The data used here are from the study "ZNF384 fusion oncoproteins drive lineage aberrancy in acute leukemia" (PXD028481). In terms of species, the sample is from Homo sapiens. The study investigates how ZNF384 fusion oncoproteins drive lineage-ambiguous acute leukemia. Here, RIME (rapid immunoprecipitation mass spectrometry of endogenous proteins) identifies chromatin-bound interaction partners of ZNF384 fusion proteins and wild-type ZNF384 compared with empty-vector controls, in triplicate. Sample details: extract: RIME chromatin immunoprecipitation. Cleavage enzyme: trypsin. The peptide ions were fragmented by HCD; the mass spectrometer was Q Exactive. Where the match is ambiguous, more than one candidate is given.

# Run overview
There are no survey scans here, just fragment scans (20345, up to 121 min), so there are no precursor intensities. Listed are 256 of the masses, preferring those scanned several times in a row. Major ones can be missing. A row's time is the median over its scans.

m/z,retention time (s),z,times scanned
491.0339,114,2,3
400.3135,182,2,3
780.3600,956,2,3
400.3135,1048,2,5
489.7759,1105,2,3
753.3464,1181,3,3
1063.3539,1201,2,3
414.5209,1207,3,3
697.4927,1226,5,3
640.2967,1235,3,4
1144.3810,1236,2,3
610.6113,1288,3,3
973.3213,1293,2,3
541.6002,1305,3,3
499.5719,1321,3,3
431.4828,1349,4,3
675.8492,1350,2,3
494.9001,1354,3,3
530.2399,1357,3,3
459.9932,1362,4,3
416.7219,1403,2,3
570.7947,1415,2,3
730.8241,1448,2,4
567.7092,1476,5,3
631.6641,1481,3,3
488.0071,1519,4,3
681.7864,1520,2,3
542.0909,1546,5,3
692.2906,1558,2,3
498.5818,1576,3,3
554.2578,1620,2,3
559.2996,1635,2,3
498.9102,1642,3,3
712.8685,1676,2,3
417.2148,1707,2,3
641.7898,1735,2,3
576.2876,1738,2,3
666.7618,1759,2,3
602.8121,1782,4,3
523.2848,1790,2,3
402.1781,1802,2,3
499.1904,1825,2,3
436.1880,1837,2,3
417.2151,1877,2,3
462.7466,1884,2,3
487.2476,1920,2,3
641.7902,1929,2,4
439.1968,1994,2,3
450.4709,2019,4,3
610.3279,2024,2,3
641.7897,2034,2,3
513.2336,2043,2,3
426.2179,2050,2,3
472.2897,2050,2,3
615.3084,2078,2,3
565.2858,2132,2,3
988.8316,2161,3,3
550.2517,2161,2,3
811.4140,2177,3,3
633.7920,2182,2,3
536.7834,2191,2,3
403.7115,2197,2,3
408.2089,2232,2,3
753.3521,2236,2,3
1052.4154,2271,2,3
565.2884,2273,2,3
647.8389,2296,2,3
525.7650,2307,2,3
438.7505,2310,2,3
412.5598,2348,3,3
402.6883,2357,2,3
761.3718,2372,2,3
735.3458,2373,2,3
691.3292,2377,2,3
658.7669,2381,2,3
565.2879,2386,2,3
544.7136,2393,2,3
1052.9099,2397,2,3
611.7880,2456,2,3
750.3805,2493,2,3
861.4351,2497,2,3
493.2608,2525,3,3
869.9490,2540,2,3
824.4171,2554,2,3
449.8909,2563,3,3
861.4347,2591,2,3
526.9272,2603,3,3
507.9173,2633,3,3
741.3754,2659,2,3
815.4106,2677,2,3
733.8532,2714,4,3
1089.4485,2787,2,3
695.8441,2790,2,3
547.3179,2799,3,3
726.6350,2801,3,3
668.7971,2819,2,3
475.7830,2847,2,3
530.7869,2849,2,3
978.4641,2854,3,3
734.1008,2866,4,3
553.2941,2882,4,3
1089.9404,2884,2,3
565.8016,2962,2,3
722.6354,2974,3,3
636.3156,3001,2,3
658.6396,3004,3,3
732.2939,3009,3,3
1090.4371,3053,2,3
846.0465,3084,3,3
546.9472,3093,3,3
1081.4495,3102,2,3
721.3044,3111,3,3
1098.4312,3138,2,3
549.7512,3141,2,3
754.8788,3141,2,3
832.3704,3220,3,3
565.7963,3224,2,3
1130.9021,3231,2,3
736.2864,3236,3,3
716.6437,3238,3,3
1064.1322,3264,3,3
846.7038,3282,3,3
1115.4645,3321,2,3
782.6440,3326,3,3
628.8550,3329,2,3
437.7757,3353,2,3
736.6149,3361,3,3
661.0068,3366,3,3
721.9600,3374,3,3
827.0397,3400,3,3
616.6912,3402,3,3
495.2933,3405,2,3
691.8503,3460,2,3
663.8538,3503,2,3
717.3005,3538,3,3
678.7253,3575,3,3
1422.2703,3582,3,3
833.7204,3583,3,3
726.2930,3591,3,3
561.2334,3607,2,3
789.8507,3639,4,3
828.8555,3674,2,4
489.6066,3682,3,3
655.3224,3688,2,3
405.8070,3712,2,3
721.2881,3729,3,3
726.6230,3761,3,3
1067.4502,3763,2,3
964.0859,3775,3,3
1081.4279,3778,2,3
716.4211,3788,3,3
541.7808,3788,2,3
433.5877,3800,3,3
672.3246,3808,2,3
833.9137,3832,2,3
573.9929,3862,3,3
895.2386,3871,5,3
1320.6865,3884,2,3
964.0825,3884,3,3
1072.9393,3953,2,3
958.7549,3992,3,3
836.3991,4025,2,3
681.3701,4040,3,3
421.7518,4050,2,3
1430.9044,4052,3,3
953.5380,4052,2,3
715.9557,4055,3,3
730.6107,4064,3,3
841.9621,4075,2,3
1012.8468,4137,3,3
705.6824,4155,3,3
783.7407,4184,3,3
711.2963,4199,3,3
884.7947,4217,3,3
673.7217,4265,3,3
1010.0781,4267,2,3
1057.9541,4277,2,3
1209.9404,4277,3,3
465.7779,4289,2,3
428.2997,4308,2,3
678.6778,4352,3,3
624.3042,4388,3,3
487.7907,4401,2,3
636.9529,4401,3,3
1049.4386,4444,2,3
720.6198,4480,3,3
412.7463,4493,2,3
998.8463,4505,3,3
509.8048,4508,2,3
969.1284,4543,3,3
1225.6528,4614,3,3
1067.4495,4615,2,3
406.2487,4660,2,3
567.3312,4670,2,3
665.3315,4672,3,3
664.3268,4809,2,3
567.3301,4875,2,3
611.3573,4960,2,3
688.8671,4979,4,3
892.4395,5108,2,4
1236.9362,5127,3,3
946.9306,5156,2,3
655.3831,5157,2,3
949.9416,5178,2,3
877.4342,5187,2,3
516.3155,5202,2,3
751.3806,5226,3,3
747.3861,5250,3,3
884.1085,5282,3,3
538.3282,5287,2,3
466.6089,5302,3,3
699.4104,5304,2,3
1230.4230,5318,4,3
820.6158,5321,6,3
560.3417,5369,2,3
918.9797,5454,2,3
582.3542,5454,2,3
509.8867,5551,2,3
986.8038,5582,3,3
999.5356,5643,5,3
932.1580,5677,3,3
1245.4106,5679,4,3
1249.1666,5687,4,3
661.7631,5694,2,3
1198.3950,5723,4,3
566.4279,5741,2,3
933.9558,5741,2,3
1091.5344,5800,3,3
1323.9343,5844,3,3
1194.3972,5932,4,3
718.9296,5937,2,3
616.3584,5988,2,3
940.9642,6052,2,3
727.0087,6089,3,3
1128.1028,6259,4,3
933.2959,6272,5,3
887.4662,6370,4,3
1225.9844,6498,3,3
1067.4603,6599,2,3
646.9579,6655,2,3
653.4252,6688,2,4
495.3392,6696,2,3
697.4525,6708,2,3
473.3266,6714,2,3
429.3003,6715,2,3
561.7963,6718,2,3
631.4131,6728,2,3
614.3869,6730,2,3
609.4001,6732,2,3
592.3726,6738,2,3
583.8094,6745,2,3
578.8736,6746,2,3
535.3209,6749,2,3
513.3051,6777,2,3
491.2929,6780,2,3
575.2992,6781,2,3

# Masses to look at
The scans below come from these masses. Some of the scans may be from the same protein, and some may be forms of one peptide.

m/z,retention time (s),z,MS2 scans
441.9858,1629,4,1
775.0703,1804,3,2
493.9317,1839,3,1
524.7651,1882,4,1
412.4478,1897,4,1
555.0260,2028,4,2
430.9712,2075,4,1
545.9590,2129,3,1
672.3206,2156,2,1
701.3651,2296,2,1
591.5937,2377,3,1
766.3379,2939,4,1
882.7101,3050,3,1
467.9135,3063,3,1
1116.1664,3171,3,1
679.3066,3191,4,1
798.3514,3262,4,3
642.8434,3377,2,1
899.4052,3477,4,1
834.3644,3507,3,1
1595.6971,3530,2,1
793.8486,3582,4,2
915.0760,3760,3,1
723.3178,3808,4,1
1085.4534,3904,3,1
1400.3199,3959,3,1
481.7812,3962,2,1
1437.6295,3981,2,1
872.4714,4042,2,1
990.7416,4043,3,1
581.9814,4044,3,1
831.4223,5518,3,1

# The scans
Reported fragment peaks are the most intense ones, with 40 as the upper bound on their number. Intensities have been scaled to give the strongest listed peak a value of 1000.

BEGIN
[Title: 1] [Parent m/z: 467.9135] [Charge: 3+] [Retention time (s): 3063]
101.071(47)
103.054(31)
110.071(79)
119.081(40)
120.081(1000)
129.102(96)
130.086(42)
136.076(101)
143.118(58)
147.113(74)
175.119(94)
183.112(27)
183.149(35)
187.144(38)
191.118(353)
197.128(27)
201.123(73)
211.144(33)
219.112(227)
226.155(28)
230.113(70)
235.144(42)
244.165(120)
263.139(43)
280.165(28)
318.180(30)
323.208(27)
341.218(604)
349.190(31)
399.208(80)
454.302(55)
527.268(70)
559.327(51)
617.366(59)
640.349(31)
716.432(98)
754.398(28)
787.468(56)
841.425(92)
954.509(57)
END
Ions assigned:
175.119  y1 +R
399.208  y3 +SH
527.268  y4 +Q
640.349  y5 +L
754.398  y6 +N
841.425  y7 +S
954.509  y8 +L
219.112  b2 +AF
191.118  a2
183.112  LS-H2O internal
201.123  LS internal
230.113  TQ internal
101.071  immonium Q
110.071  immonium H
120.081  immonium F
Best match: AFTQLSNLQSHR
Confidence: confident

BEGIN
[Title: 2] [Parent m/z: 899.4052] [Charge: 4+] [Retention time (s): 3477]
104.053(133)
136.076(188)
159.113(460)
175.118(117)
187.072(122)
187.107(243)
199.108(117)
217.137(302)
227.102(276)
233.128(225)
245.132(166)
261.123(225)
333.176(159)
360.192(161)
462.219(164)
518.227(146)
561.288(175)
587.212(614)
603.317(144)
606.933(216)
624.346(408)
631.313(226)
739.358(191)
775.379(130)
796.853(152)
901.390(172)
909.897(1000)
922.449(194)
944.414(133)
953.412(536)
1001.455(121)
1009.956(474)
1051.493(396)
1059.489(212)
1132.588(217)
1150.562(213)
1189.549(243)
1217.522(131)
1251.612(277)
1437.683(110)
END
Ions assigned:
175.118  y1 +R
624.346  y5
1132.588  y9
796.853  y13²⁺
909.897  y15²⁺ +PE
606.933  y15³⁺
953.412  y16²⁺ +S
1009.956  y17²⁺ +L
1059.489  y18²⁺ +V
1189.549  y20²⁺ +PY
245.132  b2 +ML
518.227  b5 +ESG
631.313  b6 +L
1217.522  b11
901.390  y15-NH3²⁺
944.414  y16-H2O²⁺
217.137  a2
603.317  a6
199.108  PE-CO internal
227.102  PE internal
233.128  PY-CO internal
261.123  PY internal
360.192  PYV internal
587.212  PEMND internal
104.053  immonium M
136.076  immonium Y
Best match: MLESGLPEMNDPYVLSPEDDDDHQKDGKTYR
Confidence: probable

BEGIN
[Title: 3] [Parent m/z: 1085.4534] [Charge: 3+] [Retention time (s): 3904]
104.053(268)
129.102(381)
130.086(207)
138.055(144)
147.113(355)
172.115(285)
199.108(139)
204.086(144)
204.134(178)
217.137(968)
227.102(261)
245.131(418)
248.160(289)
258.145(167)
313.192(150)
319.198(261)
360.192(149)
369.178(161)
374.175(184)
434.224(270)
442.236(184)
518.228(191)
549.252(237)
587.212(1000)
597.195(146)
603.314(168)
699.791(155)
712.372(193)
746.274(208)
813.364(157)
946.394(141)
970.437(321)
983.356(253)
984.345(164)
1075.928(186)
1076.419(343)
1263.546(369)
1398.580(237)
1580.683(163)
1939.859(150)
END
Ions assigned:
147.113  y1 +K
204.134  y2 +G
712.372  y6
1398.580  y12
699.791  y12²⁺
245.131  b2 +ML
374.175  b3 +E
518.228  b5 +SG
129.102  y1-H2O
130.086  y1-NH3
1580.683  y14-H3PO4
1939.859  y17-H3PO4
1263.546  y22-H3PO4²⁺
970.437  b9-H2O
217.137  a2
199.108  PE-CO internal
227.102  PE internal
258.145  SGL internal
360.192  PYV internal
587.212  PEMND internal
104.053  immonium M
Best match: MLESGLPEMNDPYVLS(ph)PEDDDDHQKDGK
Confidence: probable

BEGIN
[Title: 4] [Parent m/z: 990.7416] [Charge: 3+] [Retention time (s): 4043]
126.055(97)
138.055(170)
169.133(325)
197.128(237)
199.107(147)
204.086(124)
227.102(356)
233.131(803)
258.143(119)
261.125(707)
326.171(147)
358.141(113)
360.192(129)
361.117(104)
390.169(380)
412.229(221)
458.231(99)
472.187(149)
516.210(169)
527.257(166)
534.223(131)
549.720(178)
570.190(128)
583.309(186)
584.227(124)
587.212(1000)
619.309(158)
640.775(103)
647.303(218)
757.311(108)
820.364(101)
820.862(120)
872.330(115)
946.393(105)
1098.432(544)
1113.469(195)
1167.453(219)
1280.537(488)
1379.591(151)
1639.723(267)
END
Ions assigned:
412.229  y3 +HQK
527.257  y4 +D
757.311  y6 +DD
872.330  y7 +D
1098.432  y9 +PE
549.720  y9²⁺
261.125  b2 +M(ox)L
390.169  b3 +E
534.223  b5 +SG
647.303  b6 +L
258.143  y2-NH3
1167.453  y10-H3PO4
584.227  y10-H3PO4²⁺
1280.537  y11-H3PO4
640.775  y11-H3PO4²⁺
1639.723  y14-H3PO4
820.364  y14-H3PO4²⁺
1113.469  y19-H3PO4²⁺
197.128  b2-CH4SO
326.171  b3-CH4SO
516.210  b5-H2O
583.309  b6-CH4SO
233.131  a2
619.309  a6
199.107  PE-CO internal
227.102  PE internal
358.141  PEM internal
360.192  PYV internal
361.117  MND internal
472.187  PEMN internal
587.212  PEMND internal
820.862  y14-H3PO4²⁺ 13C
Best match: M(ox)LESGLPEMNDPYVLS(ph)PEDDDDHQK
Confidence: confident

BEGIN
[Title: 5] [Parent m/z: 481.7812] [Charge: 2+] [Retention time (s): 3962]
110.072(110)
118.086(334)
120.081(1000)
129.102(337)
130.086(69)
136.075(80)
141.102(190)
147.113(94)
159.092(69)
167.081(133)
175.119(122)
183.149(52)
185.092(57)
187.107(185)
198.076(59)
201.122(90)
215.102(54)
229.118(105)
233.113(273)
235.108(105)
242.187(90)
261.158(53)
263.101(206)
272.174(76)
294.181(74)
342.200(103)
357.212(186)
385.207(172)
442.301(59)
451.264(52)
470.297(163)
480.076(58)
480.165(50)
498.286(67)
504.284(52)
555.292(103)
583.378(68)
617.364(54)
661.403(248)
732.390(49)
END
Ions assigned:
118.086  y1 +V
233.113  y2 +D
242.187  b2 +LK
357.212  b3 +D
470.297  b4 +I
583.378  b5 +I
215.102  y2-H2O
442.301  a4
342.200  DII internal
120.081  immonium F
Best match: LKDIIFDV
Confidence: confident

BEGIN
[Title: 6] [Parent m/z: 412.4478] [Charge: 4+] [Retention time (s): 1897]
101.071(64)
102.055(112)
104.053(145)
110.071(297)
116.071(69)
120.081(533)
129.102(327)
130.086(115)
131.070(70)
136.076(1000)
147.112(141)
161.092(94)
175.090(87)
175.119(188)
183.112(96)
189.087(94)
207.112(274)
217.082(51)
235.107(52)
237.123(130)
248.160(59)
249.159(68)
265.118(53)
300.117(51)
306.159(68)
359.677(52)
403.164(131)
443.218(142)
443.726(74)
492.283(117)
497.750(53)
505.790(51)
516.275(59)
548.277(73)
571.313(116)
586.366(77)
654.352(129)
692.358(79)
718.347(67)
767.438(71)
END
Ions assigned:
175.119  y1 +R
306.159  y2 +M
443.218  y3 +H
571.313  y4 +K
718.347  y5 +M(ox)
359.677  y5²⁺
497.750  y7²⁺ +YL
548.277  y8²⁺ +T
235.107  b2 +AY
654.352  y5-CH4SO
767.438  y6-CH4SO
516.275  y8-CH4SO²⁺
207.112  a2
161.092  TS-CO internal
189.087  TS internal
217.082  SE internal
237.123  YT-CO internal
265.118  YT internal
102.055  immonium E
104.053  immonium M
110.071  immonium H
136.076  immonium Y
Best match: AYTSETYLM(ox)KHMR
Confidence: confident

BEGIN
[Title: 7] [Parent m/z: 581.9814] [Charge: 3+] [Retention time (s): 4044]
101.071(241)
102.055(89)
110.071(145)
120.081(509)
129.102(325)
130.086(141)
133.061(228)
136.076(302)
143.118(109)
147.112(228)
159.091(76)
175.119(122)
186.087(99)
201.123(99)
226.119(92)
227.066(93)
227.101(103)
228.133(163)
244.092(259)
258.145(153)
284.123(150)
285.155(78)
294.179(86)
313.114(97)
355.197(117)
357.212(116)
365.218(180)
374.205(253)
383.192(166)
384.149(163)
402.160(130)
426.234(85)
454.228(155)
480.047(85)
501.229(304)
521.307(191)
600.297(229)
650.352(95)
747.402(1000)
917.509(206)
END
Ions assigned:
147.112  y1 +K
294.179  y2 +F
365.218  y3 +A
521.307  y5 +GV
650.352  y6 +E
747.402  y7 +P
374.205  y7²⁺
917.509  y9 +GL
244.092  b2 +DQ
402.160  b4 +SA
501.229  b5 +V
600.297  b6 +V
129.102  y1-H2O
130.086  y1-NH3
227.066  b2-NH3
313.114  b3-H2O
384.149  b4-H2O
186.087  QG internal
227.101  PE internal
228.133  VQ internal
258.145  SAV internal
284.123  PEG internal
285.155  VQG internal
357.212  SAVV internal
383.192  PEGV internal
454.228  PEGVA internal
101.071  immonium Q
102.055  immonium E
120.081  immonium F
Best match: DQSAVVVQGLPEGVAFK
Confidence: confident

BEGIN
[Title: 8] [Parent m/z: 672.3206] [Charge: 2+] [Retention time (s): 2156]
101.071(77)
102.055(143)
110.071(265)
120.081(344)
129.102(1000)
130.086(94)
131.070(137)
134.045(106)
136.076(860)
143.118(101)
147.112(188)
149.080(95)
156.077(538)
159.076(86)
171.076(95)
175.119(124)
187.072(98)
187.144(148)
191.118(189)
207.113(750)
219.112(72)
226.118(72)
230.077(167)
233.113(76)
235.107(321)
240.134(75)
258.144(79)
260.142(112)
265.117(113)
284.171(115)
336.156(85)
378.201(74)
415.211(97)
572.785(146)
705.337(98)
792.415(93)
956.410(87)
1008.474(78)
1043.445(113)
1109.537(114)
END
Ions assigned:
156.077  y1 +H
284.171  y2 +K
415.211  y3 +M
792.415  y6 +TYL
1008.474  y8 +SE
1109.537  y9 +T
235.107  b2 +AY
336.156  b3 +T
207.113  a2
260.142  MK internal
265.117  YT internal
378.201  TYL internal
102.055  immonium E
110.071  immonium H
136.076  immonium Y
Best match: AYTSETYLMKH
Confidence: confident

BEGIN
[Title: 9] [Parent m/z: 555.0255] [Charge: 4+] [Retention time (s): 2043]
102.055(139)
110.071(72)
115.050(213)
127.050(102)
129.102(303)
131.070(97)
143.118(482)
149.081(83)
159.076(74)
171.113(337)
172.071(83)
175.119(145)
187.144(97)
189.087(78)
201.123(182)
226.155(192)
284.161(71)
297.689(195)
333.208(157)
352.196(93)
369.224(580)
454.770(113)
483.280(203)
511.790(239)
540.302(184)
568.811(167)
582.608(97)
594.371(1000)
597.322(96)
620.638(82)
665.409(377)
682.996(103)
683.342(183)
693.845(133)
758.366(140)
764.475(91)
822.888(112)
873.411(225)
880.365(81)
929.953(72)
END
Ions assigned:
175.119  y1 +R
369.224  y3 +PP
594.371  y5 +PK
297.689  y5²⁺
665.409  y6 +A
333.208  y6²⁺
764.475  y7 +V
454.770  y9²⁺ +GS
483.280  y10²⁺ +G
511.790  y11²⁺ +G
540.302  y12²⁺ +G
568.811  y13²⁺ +G
597.322  y14²⁺ +G
758.366  y18²⁺
822.888  y19²⁺ +E
873.411  y20²⁺ +T
582.608  y20³⁺
929.953  y21²⁺ +L
682.996  y23³⁺ +ST
171.113  b2 +VA
352.196  y3-NH3
143.118  a2
115.050  GG internal
159.076  AS internal
172.071  GGG internal
189.087  ST internal
226.155  PK internal
102.055  immonium E
Best match: VASTLTEEGGGGGGGGGSVAPKPPR + a sodium ion in place of a proton (+21.982 Da) (site open)
Confidence: probable

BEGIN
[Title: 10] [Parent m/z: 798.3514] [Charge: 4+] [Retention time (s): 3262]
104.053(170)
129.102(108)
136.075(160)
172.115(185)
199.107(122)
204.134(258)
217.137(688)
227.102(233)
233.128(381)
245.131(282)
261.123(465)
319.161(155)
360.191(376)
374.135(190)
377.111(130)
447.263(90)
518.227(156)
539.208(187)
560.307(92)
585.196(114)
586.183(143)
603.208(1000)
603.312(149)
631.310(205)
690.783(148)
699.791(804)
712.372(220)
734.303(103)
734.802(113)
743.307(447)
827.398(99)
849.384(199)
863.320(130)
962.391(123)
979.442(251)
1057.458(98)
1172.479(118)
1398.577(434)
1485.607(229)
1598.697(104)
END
Compared with scan 3, the neutral mass is about 63.96 Da lighter. Shared peaks include scan 3's b2, b5, y2, y6, y12 and y12²⁺.
Ions assigned:
204.134  y2 +GK
319.161  y3 +D
712.372  y6 +HQK
827.398  y7 +D
1057.458  y9 +DD
1172.479  y10 +D
1398.577  y12 +PE
699.791  y12²⁺
1485.607  y13 +S
743.307  y13²⁺
1598.697  y14 +L
849.384  y15²⁺ +V
979.442  y17²⁺ +PY
245.131  b2 +ML
518.227  b5 +ESG
631.310  b6 +L
129.102  y1-H2O
690.783  y12-H2O²⁺
734.303  y13-H2O²⁺
217.137  a2
603.312  a6
199.107  PE-CO internal
227.102  PE internal
233.128  PY-CO internal
261.123  PY internal
360.191  PYV internal
374.135  PEM(ox) internal
377.111  M(ox)ND internal
560.307  PYVLS internal
603.208  PEM(ox)ND internal
104.053  immonium M
136.075  immonium Y
734.802  y13-H2O²⁺ 13C
Best match: MLESGLPEM(ox)NDPYVLSPEDDDDHQKDGK
Confidence: confident

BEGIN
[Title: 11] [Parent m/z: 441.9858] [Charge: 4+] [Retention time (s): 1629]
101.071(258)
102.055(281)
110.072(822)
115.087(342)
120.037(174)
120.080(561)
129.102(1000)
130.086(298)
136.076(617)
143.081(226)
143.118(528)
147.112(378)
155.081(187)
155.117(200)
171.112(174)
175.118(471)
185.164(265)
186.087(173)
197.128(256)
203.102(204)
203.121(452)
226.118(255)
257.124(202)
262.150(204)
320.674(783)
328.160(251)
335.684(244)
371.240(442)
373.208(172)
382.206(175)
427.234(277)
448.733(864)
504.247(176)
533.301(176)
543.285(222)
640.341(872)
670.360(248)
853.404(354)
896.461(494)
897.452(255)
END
Ions assigned:
175.118  y1 +R
533.301  y4 +TKE
670.360  y5 +H
335.684  y5²⁺
896.461  y7 +PE
448.733  y7²⁺
186.087  b3 +AGG
257.124  b4 +A
328.160  b5 +A
427.234  b6 +V
504.247  y8-H2O²⁺
101.071  a2
102.055  immonium E
110.072  immonium H
Best match: AGGAAVVITEPEHTKER
Confidence: confident

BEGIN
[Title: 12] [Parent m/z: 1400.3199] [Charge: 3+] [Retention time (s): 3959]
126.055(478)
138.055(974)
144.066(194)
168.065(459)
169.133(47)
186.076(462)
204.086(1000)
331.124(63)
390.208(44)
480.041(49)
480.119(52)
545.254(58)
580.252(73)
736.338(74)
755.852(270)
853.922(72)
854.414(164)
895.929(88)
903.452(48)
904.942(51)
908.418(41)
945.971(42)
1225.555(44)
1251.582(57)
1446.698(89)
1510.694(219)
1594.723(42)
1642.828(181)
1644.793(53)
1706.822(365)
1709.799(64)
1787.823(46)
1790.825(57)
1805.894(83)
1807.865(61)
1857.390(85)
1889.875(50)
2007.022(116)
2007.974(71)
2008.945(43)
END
Ions assigned: -
Best match: no reliable match

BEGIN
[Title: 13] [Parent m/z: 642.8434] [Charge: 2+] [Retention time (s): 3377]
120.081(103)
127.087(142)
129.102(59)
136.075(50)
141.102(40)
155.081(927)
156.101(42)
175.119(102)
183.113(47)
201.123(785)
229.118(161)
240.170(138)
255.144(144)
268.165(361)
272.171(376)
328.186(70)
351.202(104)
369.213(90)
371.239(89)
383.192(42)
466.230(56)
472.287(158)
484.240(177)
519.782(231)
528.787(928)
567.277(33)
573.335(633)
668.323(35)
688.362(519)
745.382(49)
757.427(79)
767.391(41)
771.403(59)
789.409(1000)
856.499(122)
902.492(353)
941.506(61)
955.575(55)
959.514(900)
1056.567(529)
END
Ions assigned:
175.119  y1 +R
272.171  y2 +P
371.239  y3 +V
472.287  y4 +T
573.335  y5 +T
688.362  y6 +D
789.409  y7 +T
902.492  y8 +L
959.514  y9 +G
1056.567  y10 +P
528.787  y10²⁺
229.118  b2 +DI
383.192  b4 +PG
255.144  y2-NH3
771.403  y7-H2O
941.506  y9-H2O
519.782  y10-H2O²⁺
201.123  a2
127.087  PG-CO internal
155.081  PG internal
268.165  IPG internal
369.213  PGLT internal
484.240  PGLTD internal
Best match: DIPGLTDTTVPR
Confidence: confident

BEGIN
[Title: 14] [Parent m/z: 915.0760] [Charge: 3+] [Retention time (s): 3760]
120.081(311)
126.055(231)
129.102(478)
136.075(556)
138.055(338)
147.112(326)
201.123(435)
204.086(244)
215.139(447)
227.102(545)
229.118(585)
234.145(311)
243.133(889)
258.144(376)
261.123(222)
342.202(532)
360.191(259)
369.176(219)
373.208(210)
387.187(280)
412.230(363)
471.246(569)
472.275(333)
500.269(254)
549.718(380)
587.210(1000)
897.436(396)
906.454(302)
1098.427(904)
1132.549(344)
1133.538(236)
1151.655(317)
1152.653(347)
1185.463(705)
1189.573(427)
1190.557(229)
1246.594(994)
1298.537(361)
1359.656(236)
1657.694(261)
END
Relative to scan 4, the neutral mass is about 227.00 Da lighter. Shared peaks include that scan's y3, y9 and y9²⁺.
Ions assigned:
147.112  y1 +K
412.230  y3 +HQ
1098.427  y9
549.718  y9²⁺
1185.463  y10 +S
1298.537  y11 +L
243.133  b2 +LE
387.187  b4 +SG
500.269  b5 +L
129.102  y1-H2O
258.144  y2-NH3
369.176  b4-H2O
215.139  a2
472.275  a5
360.191  PYV internal
587.210  PEMND internal
136.075  immonium Y
Best match: LESGLPEMNDPYVLSPEDDDDHQK
Confidence: probable

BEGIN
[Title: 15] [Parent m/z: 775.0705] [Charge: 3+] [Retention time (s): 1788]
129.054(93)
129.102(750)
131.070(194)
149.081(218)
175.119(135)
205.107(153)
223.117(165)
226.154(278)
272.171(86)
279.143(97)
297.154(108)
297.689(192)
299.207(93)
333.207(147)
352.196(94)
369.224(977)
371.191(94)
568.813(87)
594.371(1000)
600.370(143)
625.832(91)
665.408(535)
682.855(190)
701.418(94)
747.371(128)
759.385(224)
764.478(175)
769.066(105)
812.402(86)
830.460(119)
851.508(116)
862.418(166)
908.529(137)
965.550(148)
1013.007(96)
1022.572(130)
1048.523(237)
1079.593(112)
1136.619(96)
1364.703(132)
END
Against scan 9, this peptide measures about 106.12 Da heavier. Shared peaks include scan 9's y1, y3, y5, y5²⁺, y6, y6²⁺, y7 and y13²⁺.
Ions assigned:
175.119  y1 +R
272.171  y2 +P
369.224  y3 +P
594.371  y5 +PK
297.689  y5²⁺
665.408  y6 +A
333.207  y6²⁺
764.478  y7 +V
851.508  y8 +S
908.529  y9 +G
965.550  y10 +G
1022.572  y11 +G
1079.593  y12 +G
1136.619  y13 +G
568.813  y13²⁺
625.832  y15²⁺ +GG
1364.703  y17 +GG
682.855  y17²⁺
747.371  y18²⁺ +E
862.418  y20²⁺ +TE
1013.007  y23²⁺ +STL
1048.523  y24²⁺ +A
299.207  b3 +KVA
600.370  b6 +STL
701.418  b7 +T
830.460  b8 +E
352.196  y3-NH3
769.066  parent-H2O³⁺
226.154  PK internal
Best match: KVASTLTEEGGGGGGGGGSVAPKPPR
Confidence: confident

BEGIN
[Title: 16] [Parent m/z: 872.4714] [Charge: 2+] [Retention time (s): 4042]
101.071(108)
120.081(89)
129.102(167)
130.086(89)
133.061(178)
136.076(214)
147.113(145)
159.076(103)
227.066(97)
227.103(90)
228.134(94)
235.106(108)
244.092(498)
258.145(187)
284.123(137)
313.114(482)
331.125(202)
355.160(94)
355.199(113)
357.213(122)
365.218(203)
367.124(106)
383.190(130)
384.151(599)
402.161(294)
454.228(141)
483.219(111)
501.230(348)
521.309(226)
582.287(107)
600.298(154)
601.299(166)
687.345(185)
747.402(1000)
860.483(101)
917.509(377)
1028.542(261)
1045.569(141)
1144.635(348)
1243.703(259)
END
The same neutral mass as scan 7, at another charge and at about the same time. Recurring here: that scan's b4, b5, b6, y1, y3, y5, y7 and y9.
Ions assigned:
147.113  y1 +K
365.218  y3 +AF
521.309  y5 +GV
747.402  y7 +PE
860.483  y8 +L
917.509  y9 +G
1045.569  y10 +Q
1144.635  y11 +V
1243.703  y12 +V
244.092  b2 +DQ
331.125  b3 +S
402.161  b4 +A
501.230  b5 +V
600.298  b6 +V
129.102  y1-H2O
130.086  y1-NH3
1028.542  y10-NH3
227.066  b2-NH3
313.114  b3-H2O
384.151  b4-H2O
483.219  b5-H2O
582.287  b6-H2O
159.076  SA internal
227.103  PE internal
228.134  VQ internal
258.145  SAV internal
284.123  PEG internal
357.213  SAVV internal
383.190  PEGV internal
454.228  PEGVA internal
601.299  PEGVAF internal
101.071  immonium Q
120.081  immonium F
Best match: DQSAVVVQGLPEGVAFK
Confidence: confident

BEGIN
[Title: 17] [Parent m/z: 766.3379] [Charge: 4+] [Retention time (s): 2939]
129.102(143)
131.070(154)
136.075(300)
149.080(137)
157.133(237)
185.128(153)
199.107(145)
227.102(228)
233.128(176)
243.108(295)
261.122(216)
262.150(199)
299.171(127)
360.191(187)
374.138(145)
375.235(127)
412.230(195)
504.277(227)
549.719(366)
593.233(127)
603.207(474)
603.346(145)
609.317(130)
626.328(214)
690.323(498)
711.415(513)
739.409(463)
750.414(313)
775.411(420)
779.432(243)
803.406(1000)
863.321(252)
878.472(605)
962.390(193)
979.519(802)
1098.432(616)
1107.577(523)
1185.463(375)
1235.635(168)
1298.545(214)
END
Relative to scan 4, this peptide measures about 92.12 Da heavier. The peaks in common include that scan's y3, y9 and y9²⁺.
Ions assigned:
412.230  y3 +HQK
1098.432  y9
549.719  y9²⁺
1185.463  y10 +S
593.233  y10²⁺
1298.545  y11 +L
690.323  b6
803.406  b7 +L
129.102  y1-H2O
626.328  b6-CH4SO
739.409  b7-CH4SO
775.411  a7
360.191  PYV internal
374.138  PEM(ox) internal
603.207  PEM(ox)ND internal
136.075  immonium Y
Best match: RM(ox)LESGLPEM(ox)NDPYVLSPEDDDDHQK
Confidence: possible

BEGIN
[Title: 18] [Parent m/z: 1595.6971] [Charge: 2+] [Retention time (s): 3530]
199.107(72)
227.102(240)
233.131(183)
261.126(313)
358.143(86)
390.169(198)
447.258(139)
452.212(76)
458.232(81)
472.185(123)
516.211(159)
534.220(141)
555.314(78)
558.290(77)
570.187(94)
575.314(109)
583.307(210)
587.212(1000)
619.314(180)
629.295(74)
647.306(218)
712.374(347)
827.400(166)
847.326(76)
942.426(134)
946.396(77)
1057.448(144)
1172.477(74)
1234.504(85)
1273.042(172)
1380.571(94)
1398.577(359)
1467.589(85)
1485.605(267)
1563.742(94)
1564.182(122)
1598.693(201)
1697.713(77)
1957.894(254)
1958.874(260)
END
Same neutral mass as scan 10, at another charge, but 4 min later. A modification may sit on another residue here, which would move the fragments between the two sites. Shared peaks include scan 10's y6, y7, y9, y10, y12, y13 and y14.
Ions assigned:
447.258  y4
575.314  y5 +Q
712.374  y6 +H
827.400  y7 +D
942.426  y8 +D
1057.448  y9 +D
1172.477  y10 +D
1398.577  y12 +PE
1485.605  y13 +S
1598.693  y14 +L
1957.894  y17 +PYV
261.126  b2 +M(ox)L
390.169  b3 +E
534.220  b5 +SG
647.306  b6 +L
558.290  y5-NH3
1380.571  y12-H2O
1467.589  y13-H2O
516.211  b5-H2O
583.307  b6-CH4SO
629.295  b6-H2O
233.131  a2
619.314  a6
199.107  PE-CO internal
227.102  PE internal
358.143  PEM internal
472.185  PEMN internal
587.212  PEMND internal
Best match: M(ox)LESGLPEMNDPYVLSPEDDDDHQKDGK
Confidence: confident

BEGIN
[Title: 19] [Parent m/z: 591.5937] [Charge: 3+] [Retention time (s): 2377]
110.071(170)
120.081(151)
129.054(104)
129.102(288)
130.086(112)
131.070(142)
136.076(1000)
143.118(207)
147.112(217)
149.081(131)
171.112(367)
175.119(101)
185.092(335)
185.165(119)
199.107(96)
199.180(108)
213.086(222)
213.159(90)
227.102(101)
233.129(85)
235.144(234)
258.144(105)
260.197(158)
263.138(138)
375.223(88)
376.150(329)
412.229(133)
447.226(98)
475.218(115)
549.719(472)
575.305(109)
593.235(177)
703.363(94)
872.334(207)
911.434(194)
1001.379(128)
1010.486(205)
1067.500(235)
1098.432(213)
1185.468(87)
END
Against scan 14, this peptide measures about 970.45 Da lighter. The peaks in common include that scan's y1, y3, y9, y9²⁺ and y10.
Ions assigned:
147.112  y1 +K
412.229  y3 +HQ
872.334  y7
1001.379  y8 +E
1098.432  y9 +P
549.719  y9²⁺
1185.468  y10 +S
593.235  y10²⁺
213.086  b2 +DP
376.150  b3 +Y
475.218  b4 +V
129.102  y1-H2O
130.086  y1-NH3
258.144  y2-NH3
185.092  a2
447.226  a4
185.165  VL-CO internal
199.107  PE-CO internal
213.159  VL internal
227.102  PE internal
235.144  YV-CO internal
263.138  YV internal
110.071  immonium H
136.076  immonium Y
Best match: DPYVLSPEDDDDHQK
Confidence: confident

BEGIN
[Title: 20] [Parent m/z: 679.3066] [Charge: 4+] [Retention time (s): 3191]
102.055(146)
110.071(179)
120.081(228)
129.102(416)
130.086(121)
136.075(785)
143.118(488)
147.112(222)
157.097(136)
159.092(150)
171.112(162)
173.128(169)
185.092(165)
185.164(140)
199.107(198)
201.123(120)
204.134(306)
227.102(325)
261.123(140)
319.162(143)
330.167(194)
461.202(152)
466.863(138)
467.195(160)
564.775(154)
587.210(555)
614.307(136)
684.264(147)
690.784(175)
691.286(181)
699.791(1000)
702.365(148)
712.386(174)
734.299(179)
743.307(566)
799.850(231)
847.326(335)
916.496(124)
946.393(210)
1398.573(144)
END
Compared with scan 10, the neutral mass is about 476.18 Da lighter. Recurring here: scan 10's y2, y3, y12, y12²⁺ and y13²⁺.
Ions assigned:
147.112  y1 +K
204.134  y2 +G
319.162  y3 +D
1398.573  y12
699.791  y12²⁺
466.863  y12³⁺
743.307  y13²⁺ +S
799.850  y14²⁺ +L
171.112  b2 +GL
129.102  y1-H2O
130.086  y1-NH3
690.784  y12-H2O²⁺
734.299  y13-H2O²⁺
143.118  a2
157.097  SP-CO internal
173.128  LS-CO internal
185.092  SP internal
199.107  PE-CO internal
201.123  LS internal
227.102  PE internal
261.123  PY internal
587.210  PEMND internal
684.264  PEMNDP internal
102.055  immonium E
110.071  immonium H
136.075  immonium Y
467.195  y12³⁺ 13C
691.286  y12-H2O²⁺ 13C
Best match: GLPEMNDPYVLSPEDDDDHQKDGK
Confidence: probable

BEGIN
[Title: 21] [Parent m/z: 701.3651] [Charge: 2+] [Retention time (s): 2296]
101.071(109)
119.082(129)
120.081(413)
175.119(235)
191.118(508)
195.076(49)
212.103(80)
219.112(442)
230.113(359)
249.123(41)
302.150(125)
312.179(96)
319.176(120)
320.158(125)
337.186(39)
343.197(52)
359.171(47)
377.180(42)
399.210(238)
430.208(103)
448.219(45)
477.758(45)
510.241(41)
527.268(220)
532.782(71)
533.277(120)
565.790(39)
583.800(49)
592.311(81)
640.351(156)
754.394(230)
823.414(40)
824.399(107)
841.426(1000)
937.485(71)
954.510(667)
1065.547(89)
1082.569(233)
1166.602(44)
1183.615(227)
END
Same neutral mass as scan 1, at another charge, but 13 min earlier. The peaks in common include scan 1's b2, y1, y3, y4, y5, y6, y7 and y8.
Ions assigned:
175.119  y1 +R
312.179  y2 +H
399.210  y3 +S
527.268  y4 +Q
640.351  y5 +L
754.394  y6 +N
841.426  y7 +S
954.510  y8 +L
477.758  y8²⁺
1082.569  y9 +Q
1183.615  y10 +T
592.311  y10²⁺
219.112  b2 +AF
320.158  b3 +T
448.219  b4 +Q
510.241  y4-NH3
823.414  y7-H2O
824.399  y7-NH3
937.485  y8-NH3
1065.547  y9-NH3
532.782  y9-H2O²⁺
533.277  y9-NH3²⁺
583.800  y10-NH3²⁺
302.150  b3-H2O
430.208  b4-H2O
191.118  a2
212.103  TQ-H2O internal
230.113  TQ internal
249.123  FT internal
343.197  TQL internal
359.171  FTQ-H2O internal
377.180  FTQ internal
101.071  immonium Q
120.081  immonium F
Best match: AFTQLSNLQSHR
Confidence: confident

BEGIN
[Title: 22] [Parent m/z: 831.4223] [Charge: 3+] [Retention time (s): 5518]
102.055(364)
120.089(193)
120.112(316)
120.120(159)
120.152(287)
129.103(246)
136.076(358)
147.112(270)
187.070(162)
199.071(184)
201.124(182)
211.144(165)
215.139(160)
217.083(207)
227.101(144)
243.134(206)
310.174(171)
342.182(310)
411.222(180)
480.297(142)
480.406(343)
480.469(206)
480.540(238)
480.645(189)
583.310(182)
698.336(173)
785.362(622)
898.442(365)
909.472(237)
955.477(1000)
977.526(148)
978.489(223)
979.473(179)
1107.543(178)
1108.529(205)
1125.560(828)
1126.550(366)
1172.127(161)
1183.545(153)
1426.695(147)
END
Ions assigned:
147.112  y1 +K
310.174  y2 +Y
411.222  y3 +T
583.310  y5 +TA
698.336  y6 +D
785.362  y7 +S
898.442  y8 +L
955.477  y9 +G
342.182  b3 +MPI
909.472  b8
1125.560  b10 +SE
129.103  y1-H2O
978.489  b9-H2O
1107.543  b10-H2O
187.070  EG internal
199.071  SE-H2O internal
201.124  LS internal
211.144  PI internal
215.139  EL-CO internal
217.083  SE internal
227.101  PE internal
243.134  EL internal
102.055  immonium E
136.076  immonium Y
Best match: MPIPELDLSELEGLGLSDTATYK
Confidence: confident

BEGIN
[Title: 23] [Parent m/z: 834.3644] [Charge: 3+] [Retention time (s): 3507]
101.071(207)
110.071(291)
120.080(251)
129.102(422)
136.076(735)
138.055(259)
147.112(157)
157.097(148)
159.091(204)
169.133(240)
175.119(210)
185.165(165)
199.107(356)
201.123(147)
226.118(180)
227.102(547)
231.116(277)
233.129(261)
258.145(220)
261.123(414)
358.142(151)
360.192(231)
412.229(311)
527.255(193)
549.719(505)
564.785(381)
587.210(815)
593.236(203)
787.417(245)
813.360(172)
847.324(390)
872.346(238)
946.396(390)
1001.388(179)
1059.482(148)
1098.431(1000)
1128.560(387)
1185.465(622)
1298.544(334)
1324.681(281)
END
Compared with scan 14, the neutral mass is about 242.13 Da lighter. The peaks in common include that scan's y1, y3, y9, y9²⁺, y10 and y11.
Ions assigned:
147.112  y1 +K
412.229  y3 +HQ
527.255  y4 +D
872.346  y7 +DDD
1001.388  y8 +E
1098.431  y9 +P
549.719  y9²⁺
1185.465  y10 +S
593.236  y10²⁺
1298.544  y11 +L
258.145  b3 +SGL
129.102  y1-H2O
358.142  PEM internal
360.192  PYV internal
587.210  PEMND internal
101.071  immonium Q
110.071  immonium H
136.076  immonium Y
Best match: SGLPEMNDPYVLSPEDDDDHQK
Confidence: probable

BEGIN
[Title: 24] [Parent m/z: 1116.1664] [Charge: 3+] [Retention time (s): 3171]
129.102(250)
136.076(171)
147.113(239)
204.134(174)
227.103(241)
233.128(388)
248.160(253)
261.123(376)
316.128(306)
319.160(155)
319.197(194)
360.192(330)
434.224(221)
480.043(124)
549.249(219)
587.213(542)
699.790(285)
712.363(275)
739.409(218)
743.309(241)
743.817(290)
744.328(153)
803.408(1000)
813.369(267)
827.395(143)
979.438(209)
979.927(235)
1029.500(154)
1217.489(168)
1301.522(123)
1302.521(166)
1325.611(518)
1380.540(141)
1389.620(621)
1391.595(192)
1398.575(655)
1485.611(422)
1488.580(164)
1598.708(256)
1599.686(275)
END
Compared with scan 18, this peptide measures about 156.10 Da heavier. Recurring here: that scan's y7, y12, y13 and y14. Moved by the same mass: scan 18's b6 to 803.408 (b7 here).
Ions assigned:
147.113  y1 +K
204.134  y2 +G
319.160  y3 +D
827.395  y7
1301.522  y11
1398.575  y12 +P
699.790  y12²⁺
1485.611  y13 +S
743.309  y13²⁺
1598.708  y14 +L
979.438  y17²⁺ +PYV
803.408  b7
1029.500  b9 +PE
1389.620  b12 +MND
129.102  y1-H2O
739.409  b7-CH4SO
1325.611  b12-CH4SO
227.103  PE internal
233.128  PY-CO internal
261.123  PY internal
360.192  PYV internal
587.213  PEMND internal
136.076  immonium Y
1302.521  y11 13C
Best match: RM(ox)LESGLPEMNDPYVLSPEDDDDHQKDGK
Confidence: probable

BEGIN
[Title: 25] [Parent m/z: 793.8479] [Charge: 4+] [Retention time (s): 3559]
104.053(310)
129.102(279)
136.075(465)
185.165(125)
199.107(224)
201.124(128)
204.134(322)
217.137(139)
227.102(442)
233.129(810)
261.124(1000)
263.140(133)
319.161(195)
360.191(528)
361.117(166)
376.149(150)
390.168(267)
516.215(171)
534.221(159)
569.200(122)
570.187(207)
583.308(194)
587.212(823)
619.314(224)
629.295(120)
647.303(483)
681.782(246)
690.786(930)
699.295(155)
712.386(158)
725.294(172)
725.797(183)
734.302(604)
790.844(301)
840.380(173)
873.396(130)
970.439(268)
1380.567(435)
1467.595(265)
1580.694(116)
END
Ions assigned:
204.134  y2 +GK
319.161  y3 +D
1380.567  y12
690.786  y12²⁺
1467.595  y13 +S
734.302  y13²⁺
1580.694  y14 +L
790.844  y14²⁺
840.380  y15²⁺ +V
970.439  y17²⁺ +PY
261.124  b2 +M(ox)L
390.168  b3 +E
534.221  b5 +SG
647.303  b6 +L
873.396  b8 +PE
129.102  y1-H2O
681.782  y12-H2O²⁺
725.294  y13-H2O²⁺
725.797  y13-NH3²⁺
516.215  b5-H2O
583.308  b6-CH4SO
629.295  b6-H2O
233.129  a2
619.314  a6
199.107  PE-CO internal
201.124  LS internal
227.102  PE internal
263.140  YV internal
360.191  PYV internal
361.117  MND internal
376.149  DPY internal
587.212  PEMND internal
104.053  immonium M
136.075  immonium Y
Best match: M(ox)LESGLPEMNDPYVLSPEDDDD(-h2o)HQKDGK
Confidence: unlikely
Alternative assignments: M(ox)LESGLPEMNDPYVLSPEDDD(-h2o)DHQKDGK [unlikely]; M(ox)LESGLPEMNDPYVLSPED(-h2o)DDDHQKDGK [unlikely]; M(ox)LESGLPEMNDPYVLSPEDD(-h2o)DDHQKDGK [unlikely]
The fragments leave the site open.

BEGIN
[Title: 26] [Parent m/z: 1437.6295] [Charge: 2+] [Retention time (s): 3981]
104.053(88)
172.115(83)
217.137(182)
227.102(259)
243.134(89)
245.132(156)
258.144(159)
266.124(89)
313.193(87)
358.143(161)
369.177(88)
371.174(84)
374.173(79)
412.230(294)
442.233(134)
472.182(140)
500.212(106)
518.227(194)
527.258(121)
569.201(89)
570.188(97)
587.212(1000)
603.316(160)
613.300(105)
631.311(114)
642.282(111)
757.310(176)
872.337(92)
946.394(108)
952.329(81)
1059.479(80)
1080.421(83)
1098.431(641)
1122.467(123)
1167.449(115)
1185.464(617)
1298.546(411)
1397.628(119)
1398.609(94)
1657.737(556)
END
Relative to scan 14, this peptide measures about 131.04 Da heavier. Recurring here: scan 14's y3, y9, y10 and y11. Shifted by that mass: scan 14's b2 to 374.173 (b3 here), b4 to 518.227 (b5 here), b5 to 631.311 (b6 here).
Ions assigned:
412.230  y3 +HQK
527.258  y4 +D
642.282  y5 +D
757.310  y6 +D
872.337  y7 +D
1098.431  y9 +PE
1185.464  y10 +S
1298.546  y11 +L
1657.737  y14 +PYV
1122.467  y19²⁺
245.132  b2 +ML
374.173  b3 +E
518.227  b5 +SG
631.311  b6 +L
258.144  y2-NH3
1080.421  y9-H2O
1167.449  y10-H2O
500.212  b5-H2O
613.300  b6-H2O
217.137  a2
603.316  a6
227.102  PE internal
243.134  LE internal
266.124  HQ internal
358.143  PEM internal
472.182  PEMN internal
587.212  PEMND internal
104.053  immonium M
Best match: MLESGLPEMNDPYVLSPEDDDDHQK
Confidence: confident

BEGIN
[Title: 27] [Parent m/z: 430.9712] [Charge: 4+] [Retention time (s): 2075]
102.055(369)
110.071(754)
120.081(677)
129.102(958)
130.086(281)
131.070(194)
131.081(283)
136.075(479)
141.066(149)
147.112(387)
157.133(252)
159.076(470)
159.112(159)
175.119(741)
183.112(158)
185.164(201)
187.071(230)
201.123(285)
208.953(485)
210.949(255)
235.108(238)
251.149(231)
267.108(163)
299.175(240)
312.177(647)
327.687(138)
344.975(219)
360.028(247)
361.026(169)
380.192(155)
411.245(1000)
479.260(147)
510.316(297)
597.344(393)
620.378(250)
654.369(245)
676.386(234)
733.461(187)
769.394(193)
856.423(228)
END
Ions assigned:
175.119  y1 +R
312.177  y2 +H
411.245  y3 +V
510.316  y4 +V
597.344  y5 +S
299.175  y5²⁺
654.369  y6 +G
327.687  y6²⁺
769.394  y7 +N(deam)
856.423  y8 +S
159.076  b2 +TG
141.066  b2-H2O
131.081  a2
187.071  GE internal
251.149  LH internal
267.108  HE internal
380.192  LHE internal
479.260  EVLH internal
102.055  immonium E
110.071  immonium H
Best match: TGEVLHEVSN(deam)GSVVHR
Confidence: confident

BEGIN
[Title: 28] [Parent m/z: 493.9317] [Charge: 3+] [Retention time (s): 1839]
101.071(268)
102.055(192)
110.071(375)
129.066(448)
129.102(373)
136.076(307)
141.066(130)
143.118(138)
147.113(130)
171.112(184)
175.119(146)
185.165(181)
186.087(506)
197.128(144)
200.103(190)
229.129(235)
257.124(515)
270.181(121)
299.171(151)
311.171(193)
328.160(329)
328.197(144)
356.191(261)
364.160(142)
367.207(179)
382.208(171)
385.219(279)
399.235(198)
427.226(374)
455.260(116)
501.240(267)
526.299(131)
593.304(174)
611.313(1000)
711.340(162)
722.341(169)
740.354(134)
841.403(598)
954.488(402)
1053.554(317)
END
Compared with scan 11, the neutral mass is about 285.14 Da lighter. Shared peaks include that scan's b3, b4, b5 and b6. Moved by the same mass: scan 11's y5 to 385.219 (y3 here), y7 to 611.313 (y5 here).
Ions assigned:
147.113  y1 +K
385.219  y3 +HT
611.313  y5 +PE
740.354  y6 +E
841.403  y7 +T
954.488  y8 +I
1053.554  y9 +V
129.066  b2 +AG
186.087  b3 +G
257.124  b4 +A
328.160  b5 +A
427.226  b6 +V
526.299  b7 +V
129.102  y1-H2O
367.207  y3-H2O
593.304  y5-H2O
722.341  y6-H2O
101.071  a2
229.129  a4
399.235  a6
143.118  AV-CO internal
171.112  AV internal
200.103  GAA internal
270.181  AVV internal
299.171  GAAV internal
364.160  PEH internal
102.055  immonium E
110.071  immonium H
Best match: AGGAAVVITEPEHTK
Confidence: confident

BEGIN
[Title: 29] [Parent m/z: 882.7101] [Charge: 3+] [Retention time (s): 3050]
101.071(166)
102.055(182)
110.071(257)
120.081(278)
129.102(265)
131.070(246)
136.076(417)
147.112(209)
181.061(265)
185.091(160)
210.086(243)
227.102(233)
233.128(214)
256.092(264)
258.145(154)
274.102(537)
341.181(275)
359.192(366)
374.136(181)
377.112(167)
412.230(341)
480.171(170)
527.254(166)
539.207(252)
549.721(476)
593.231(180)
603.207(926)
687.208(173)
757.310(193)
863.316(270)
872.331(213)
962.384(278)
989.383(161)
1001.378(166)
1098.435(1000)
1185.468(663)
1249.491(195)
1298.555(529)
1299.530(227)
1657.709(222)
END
Compared with scan 14, the neutral mass is about 97.10 Da lighter. Recurring here: scan 14's y1, y3, y9, y9²⁺, y10 and y11.
Ions assigned:
147.112  y1 +K
412.230  y3 +HQ
527.254  y4 +D
757.310  y6 +DD
872.331  y7 +D
1001.378  y8 +E
1098.435  y9 +P
549.721  y9²⁺
1185.468  y10 +S
593.231  y10²⁺
1298.555  y11 +L
1657.709  y14 +PYV
274.102  b3 +ESG
989.383  b9
1249.491  b11 +PY
129.102  y1-H2O
258.145  y2-NH3
256.092  b3-H2O
102.055  a1
185.091  SP internal
227.102  PE internal
374.136  PEM(ox) internal
377.112  M(ox)ND internal
603.207  PEM(ox)ND internal
687.208  PEDDDD internal
101.071  immonium Q
110.071  immonium H
136.076  immonium Y
Best match: ESGLPEM(ox)NDPYVLSPEDDDDHQK
Confidence: probable

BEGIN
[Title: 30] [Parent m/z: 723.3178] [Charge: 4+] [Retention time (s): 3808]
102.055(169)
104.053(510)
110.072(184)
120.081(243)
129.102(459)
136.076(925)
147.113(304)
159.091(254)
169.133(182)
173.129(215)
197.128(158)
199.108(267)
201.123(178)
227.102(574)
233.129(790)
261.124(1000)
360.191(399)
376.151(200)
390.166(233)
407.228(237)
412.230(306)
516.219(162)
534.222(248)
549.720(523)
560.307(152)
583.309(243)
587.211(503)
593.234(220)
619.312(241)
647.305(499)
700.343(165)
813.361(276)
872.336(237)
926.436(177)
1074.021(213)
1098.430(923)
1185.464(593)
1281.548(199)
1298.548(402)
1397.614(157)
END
Against scan 26, the neutral mass is about 16.00 Da heavier. Recurring here: that scan's y3, y7, y9, y10 and y11. Moved by the same mass: that scan's b2 to 261.124, b3 to 390.166, b5 to 534.222, b6 to 647.305.
Ions assigned:
147.113  y1 +K
412.230  y3 +HQ
872.336  y7
1098.430  y9 +PE
549.720  y9²⁺
1185.464  y10 +S
593.234  y10²⁺
1298.548  y11 +L
1397.614  y12 +V
261.124  b2 +M(ox)L
390.166  b3 +E
534.222  b5 +SG
647.305  b6 +L
129.102  y1-H2O
197.128  b2-CH4SO
583.309  b6-CH4SO
233.129  a2
619.312  a6
173.129  LS-CO internal
199.108  PE-CO internal
201.123  LS internal
227.102  PE internal
360.191  PYV internal
376.151  DPY internal
560.307  PYVLS internal
587.211  PEMND internal
102.055  immonium E
104.053  immonium M
110.072  immonium H
136.076  immonium Y
Best match: M(ox)LESGLPEMNDPYVLSPEDDDDHQK
Confidence: probable

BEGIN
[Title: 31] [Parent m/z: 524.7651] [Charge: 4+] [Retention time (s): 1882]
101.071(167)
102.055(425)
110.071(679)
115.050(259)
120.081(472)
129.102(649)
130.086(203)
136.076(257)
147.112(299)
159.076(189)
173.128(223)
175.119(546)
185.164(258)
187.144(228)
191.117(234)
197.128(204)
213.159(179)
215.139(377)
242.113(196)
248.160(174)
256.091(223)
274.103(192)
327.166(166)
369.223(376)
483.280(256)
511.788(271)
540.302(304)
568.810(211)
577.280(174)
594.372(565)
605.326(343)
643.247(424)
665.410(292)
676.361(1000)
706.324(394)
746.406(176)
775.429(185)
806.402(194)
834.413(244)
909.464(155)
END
Compared with scan 15, this peptide measures about 227.16 Da lighter. Shared peaks include scan 15's y1, y3, y5, y6 and y13²⁺.
Ions assigned:
175.119  y1 +R
369.223  y3 +PP
594.372  y5 +PK
665.410  y6 +A
483.280  y10²⁺
511.788  y11²⁺ +G
540.302  y12²⁺ +G
568.810  y13²⁺ +G
159.076  b2 +AS
242.113  b3-H2O
102.055  immonium E
Best match: ASTLTEEGGGGGGGGGSVAPKPPR
Confidence: probable

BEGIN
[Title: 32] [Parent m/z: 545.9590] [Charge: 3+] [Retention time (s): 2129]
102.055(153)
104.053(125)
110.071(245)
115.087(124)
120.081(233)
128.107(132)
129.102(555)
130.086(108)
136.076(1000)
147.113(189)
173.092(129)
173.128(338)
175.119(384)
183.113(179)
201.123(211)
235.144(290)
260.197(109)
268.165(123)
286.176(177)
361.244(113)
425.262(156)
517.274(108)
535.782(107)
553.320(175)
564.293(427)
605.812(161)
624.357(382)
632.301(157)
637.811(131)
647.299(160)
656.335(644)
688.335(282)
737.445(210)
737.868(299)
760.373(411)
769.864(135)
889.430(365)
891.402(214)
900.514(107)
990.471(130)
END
Ions assigned:
175.119  y1 +R
425.262  y3 +HI
553.320  y4 +Q
624.357  y5 +A
737.445  y6 +L
632.301  b6-NH3
110.071  immonium H
120.081  immonium F
136.076  immonium Y
Best match: KTFANSSYLAQHIR
Confidence: probable

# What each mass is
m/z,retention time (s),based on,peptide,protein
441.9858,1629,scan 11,AGGAAVVITEPEHTKER,RCC2
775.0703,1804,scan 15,KVASTLTEEGGGGGGGGGSVAPKPPR,ZNF384
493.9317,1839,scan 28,AGGAAVVITEPEHTK,RCC2
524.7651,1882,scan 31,ASTLTEEGGGGGGGGGSVAPKPPR,ZNF384
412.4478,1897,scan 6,AYTSETYLM(ox)KHMR,ZNF384
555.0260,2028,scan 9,VASTLTEEGGGGGGGGGSVAPKPPR + a sodium ion in place of a proton (+21.982 Da) (site open),ZNF384
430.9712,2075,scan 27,TGEVLHEVSN(deam)GSVVHR,ZMYM3
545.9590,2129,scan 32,KTFANSSYLAQHIR,ZNF384
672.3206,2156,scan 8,AYTSETYLMKH,ZNF384 (or a close relative)
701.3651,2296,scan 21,AFTQLSNLQSHR,ZNF384
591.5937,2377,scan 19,DPYVLSPEDDDDHQK,ZNF384
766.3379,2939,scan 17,RM(ox)LESGLPEM(ox)NDPYVLSPEDDDDHQK (uncertain),"ZNF384, if the peptide is right"
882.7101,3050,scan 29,ESGLPEM(ox)NDPYVLSPEDDDDHQK,ZNF384
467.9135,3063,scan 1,AFTQLSNLQSHR,ZNF384
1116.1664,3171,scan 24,RM(ox)LESGLPEMNDPYVLSPEDDDDHQKDGK,ZNF384
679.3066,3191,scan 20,GLPEMNDPYVLSPEDDDDHQKDGK,ZNF384
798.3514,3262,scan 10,MLESGLPEM(ox)NDPYVLSPEDDDDHQKDGK,ZNF384
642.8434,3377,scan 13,DIPGLTDTTVPR,RPS6
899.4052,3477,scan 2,MLESGLPEMNDPYVLSPEDDDDHQKDGKTYR,ZNF384
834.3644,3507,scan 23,SGLPEMNDPYVLSPEDDDDHQK,ZNF384
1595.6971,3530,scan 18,M(ox)LESGLPEMNDPYVLSPEDDDDHQKDGK,ZNF384
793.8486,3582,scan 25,M(ox)LESGLPEMNDPYVLSPEDDDD(-h2o)HQKDGK (only a guess),"ZNF384, if the peptide is right"
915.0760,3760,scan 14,LESGLPEMNDPYVLSPEDDDDHQK,ZNF384
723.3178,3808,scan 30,M(ox)LESGLPEMNDPYVLSPEDDDDHQK,ZNF384
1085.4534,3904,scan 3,MLESGLPEMNDPYVLS(ph)PEDDDDHQKDGK,ZNF384
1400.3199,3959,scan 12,unknown,-
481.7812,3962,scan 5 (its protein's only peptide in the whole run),LKDIIFDV,RLIG1 (rests on one peptide)
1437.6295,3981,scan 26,MLESGLPEMNDPYVLSPEDDDDHQK,ZNF384
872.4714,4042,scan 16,DQSAVVVQGLPEGVAFK,GTF2I
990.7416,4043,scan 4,M(ox)LESGLPEMNDPYVLS(ph)PEDDDDHQK,ZNF384
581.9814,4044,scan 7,DQSAVVVQGLPEGVAFK,GTF2I
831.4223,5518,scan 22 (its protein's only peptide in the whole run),MPIPELDLSELEGLGLSDTATYK,MLLT11 (rests on one peptide)

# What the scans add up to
- Scans 1, 2, 3, 4, 6, 8, 9, 10, 14, 15, 18, 19, 20, 21, 23, 24, 26, 29, 30, 31 and 32: 16 peptides of Zinc finger protein 384 (ZNF384, Q8TF68). These scans cover residues 167-192, 198-229, 263-276, 383-394 and 441-453 of its 577 residues. 1 of the peptides could also come from a close relative. Scans 17 and 25 may belong here too.
- Scans 11 and 28: 2 peptides of Protein RCC2 (RCC2, Q9P258). These scans cover residues 78-94 of its 522 residues.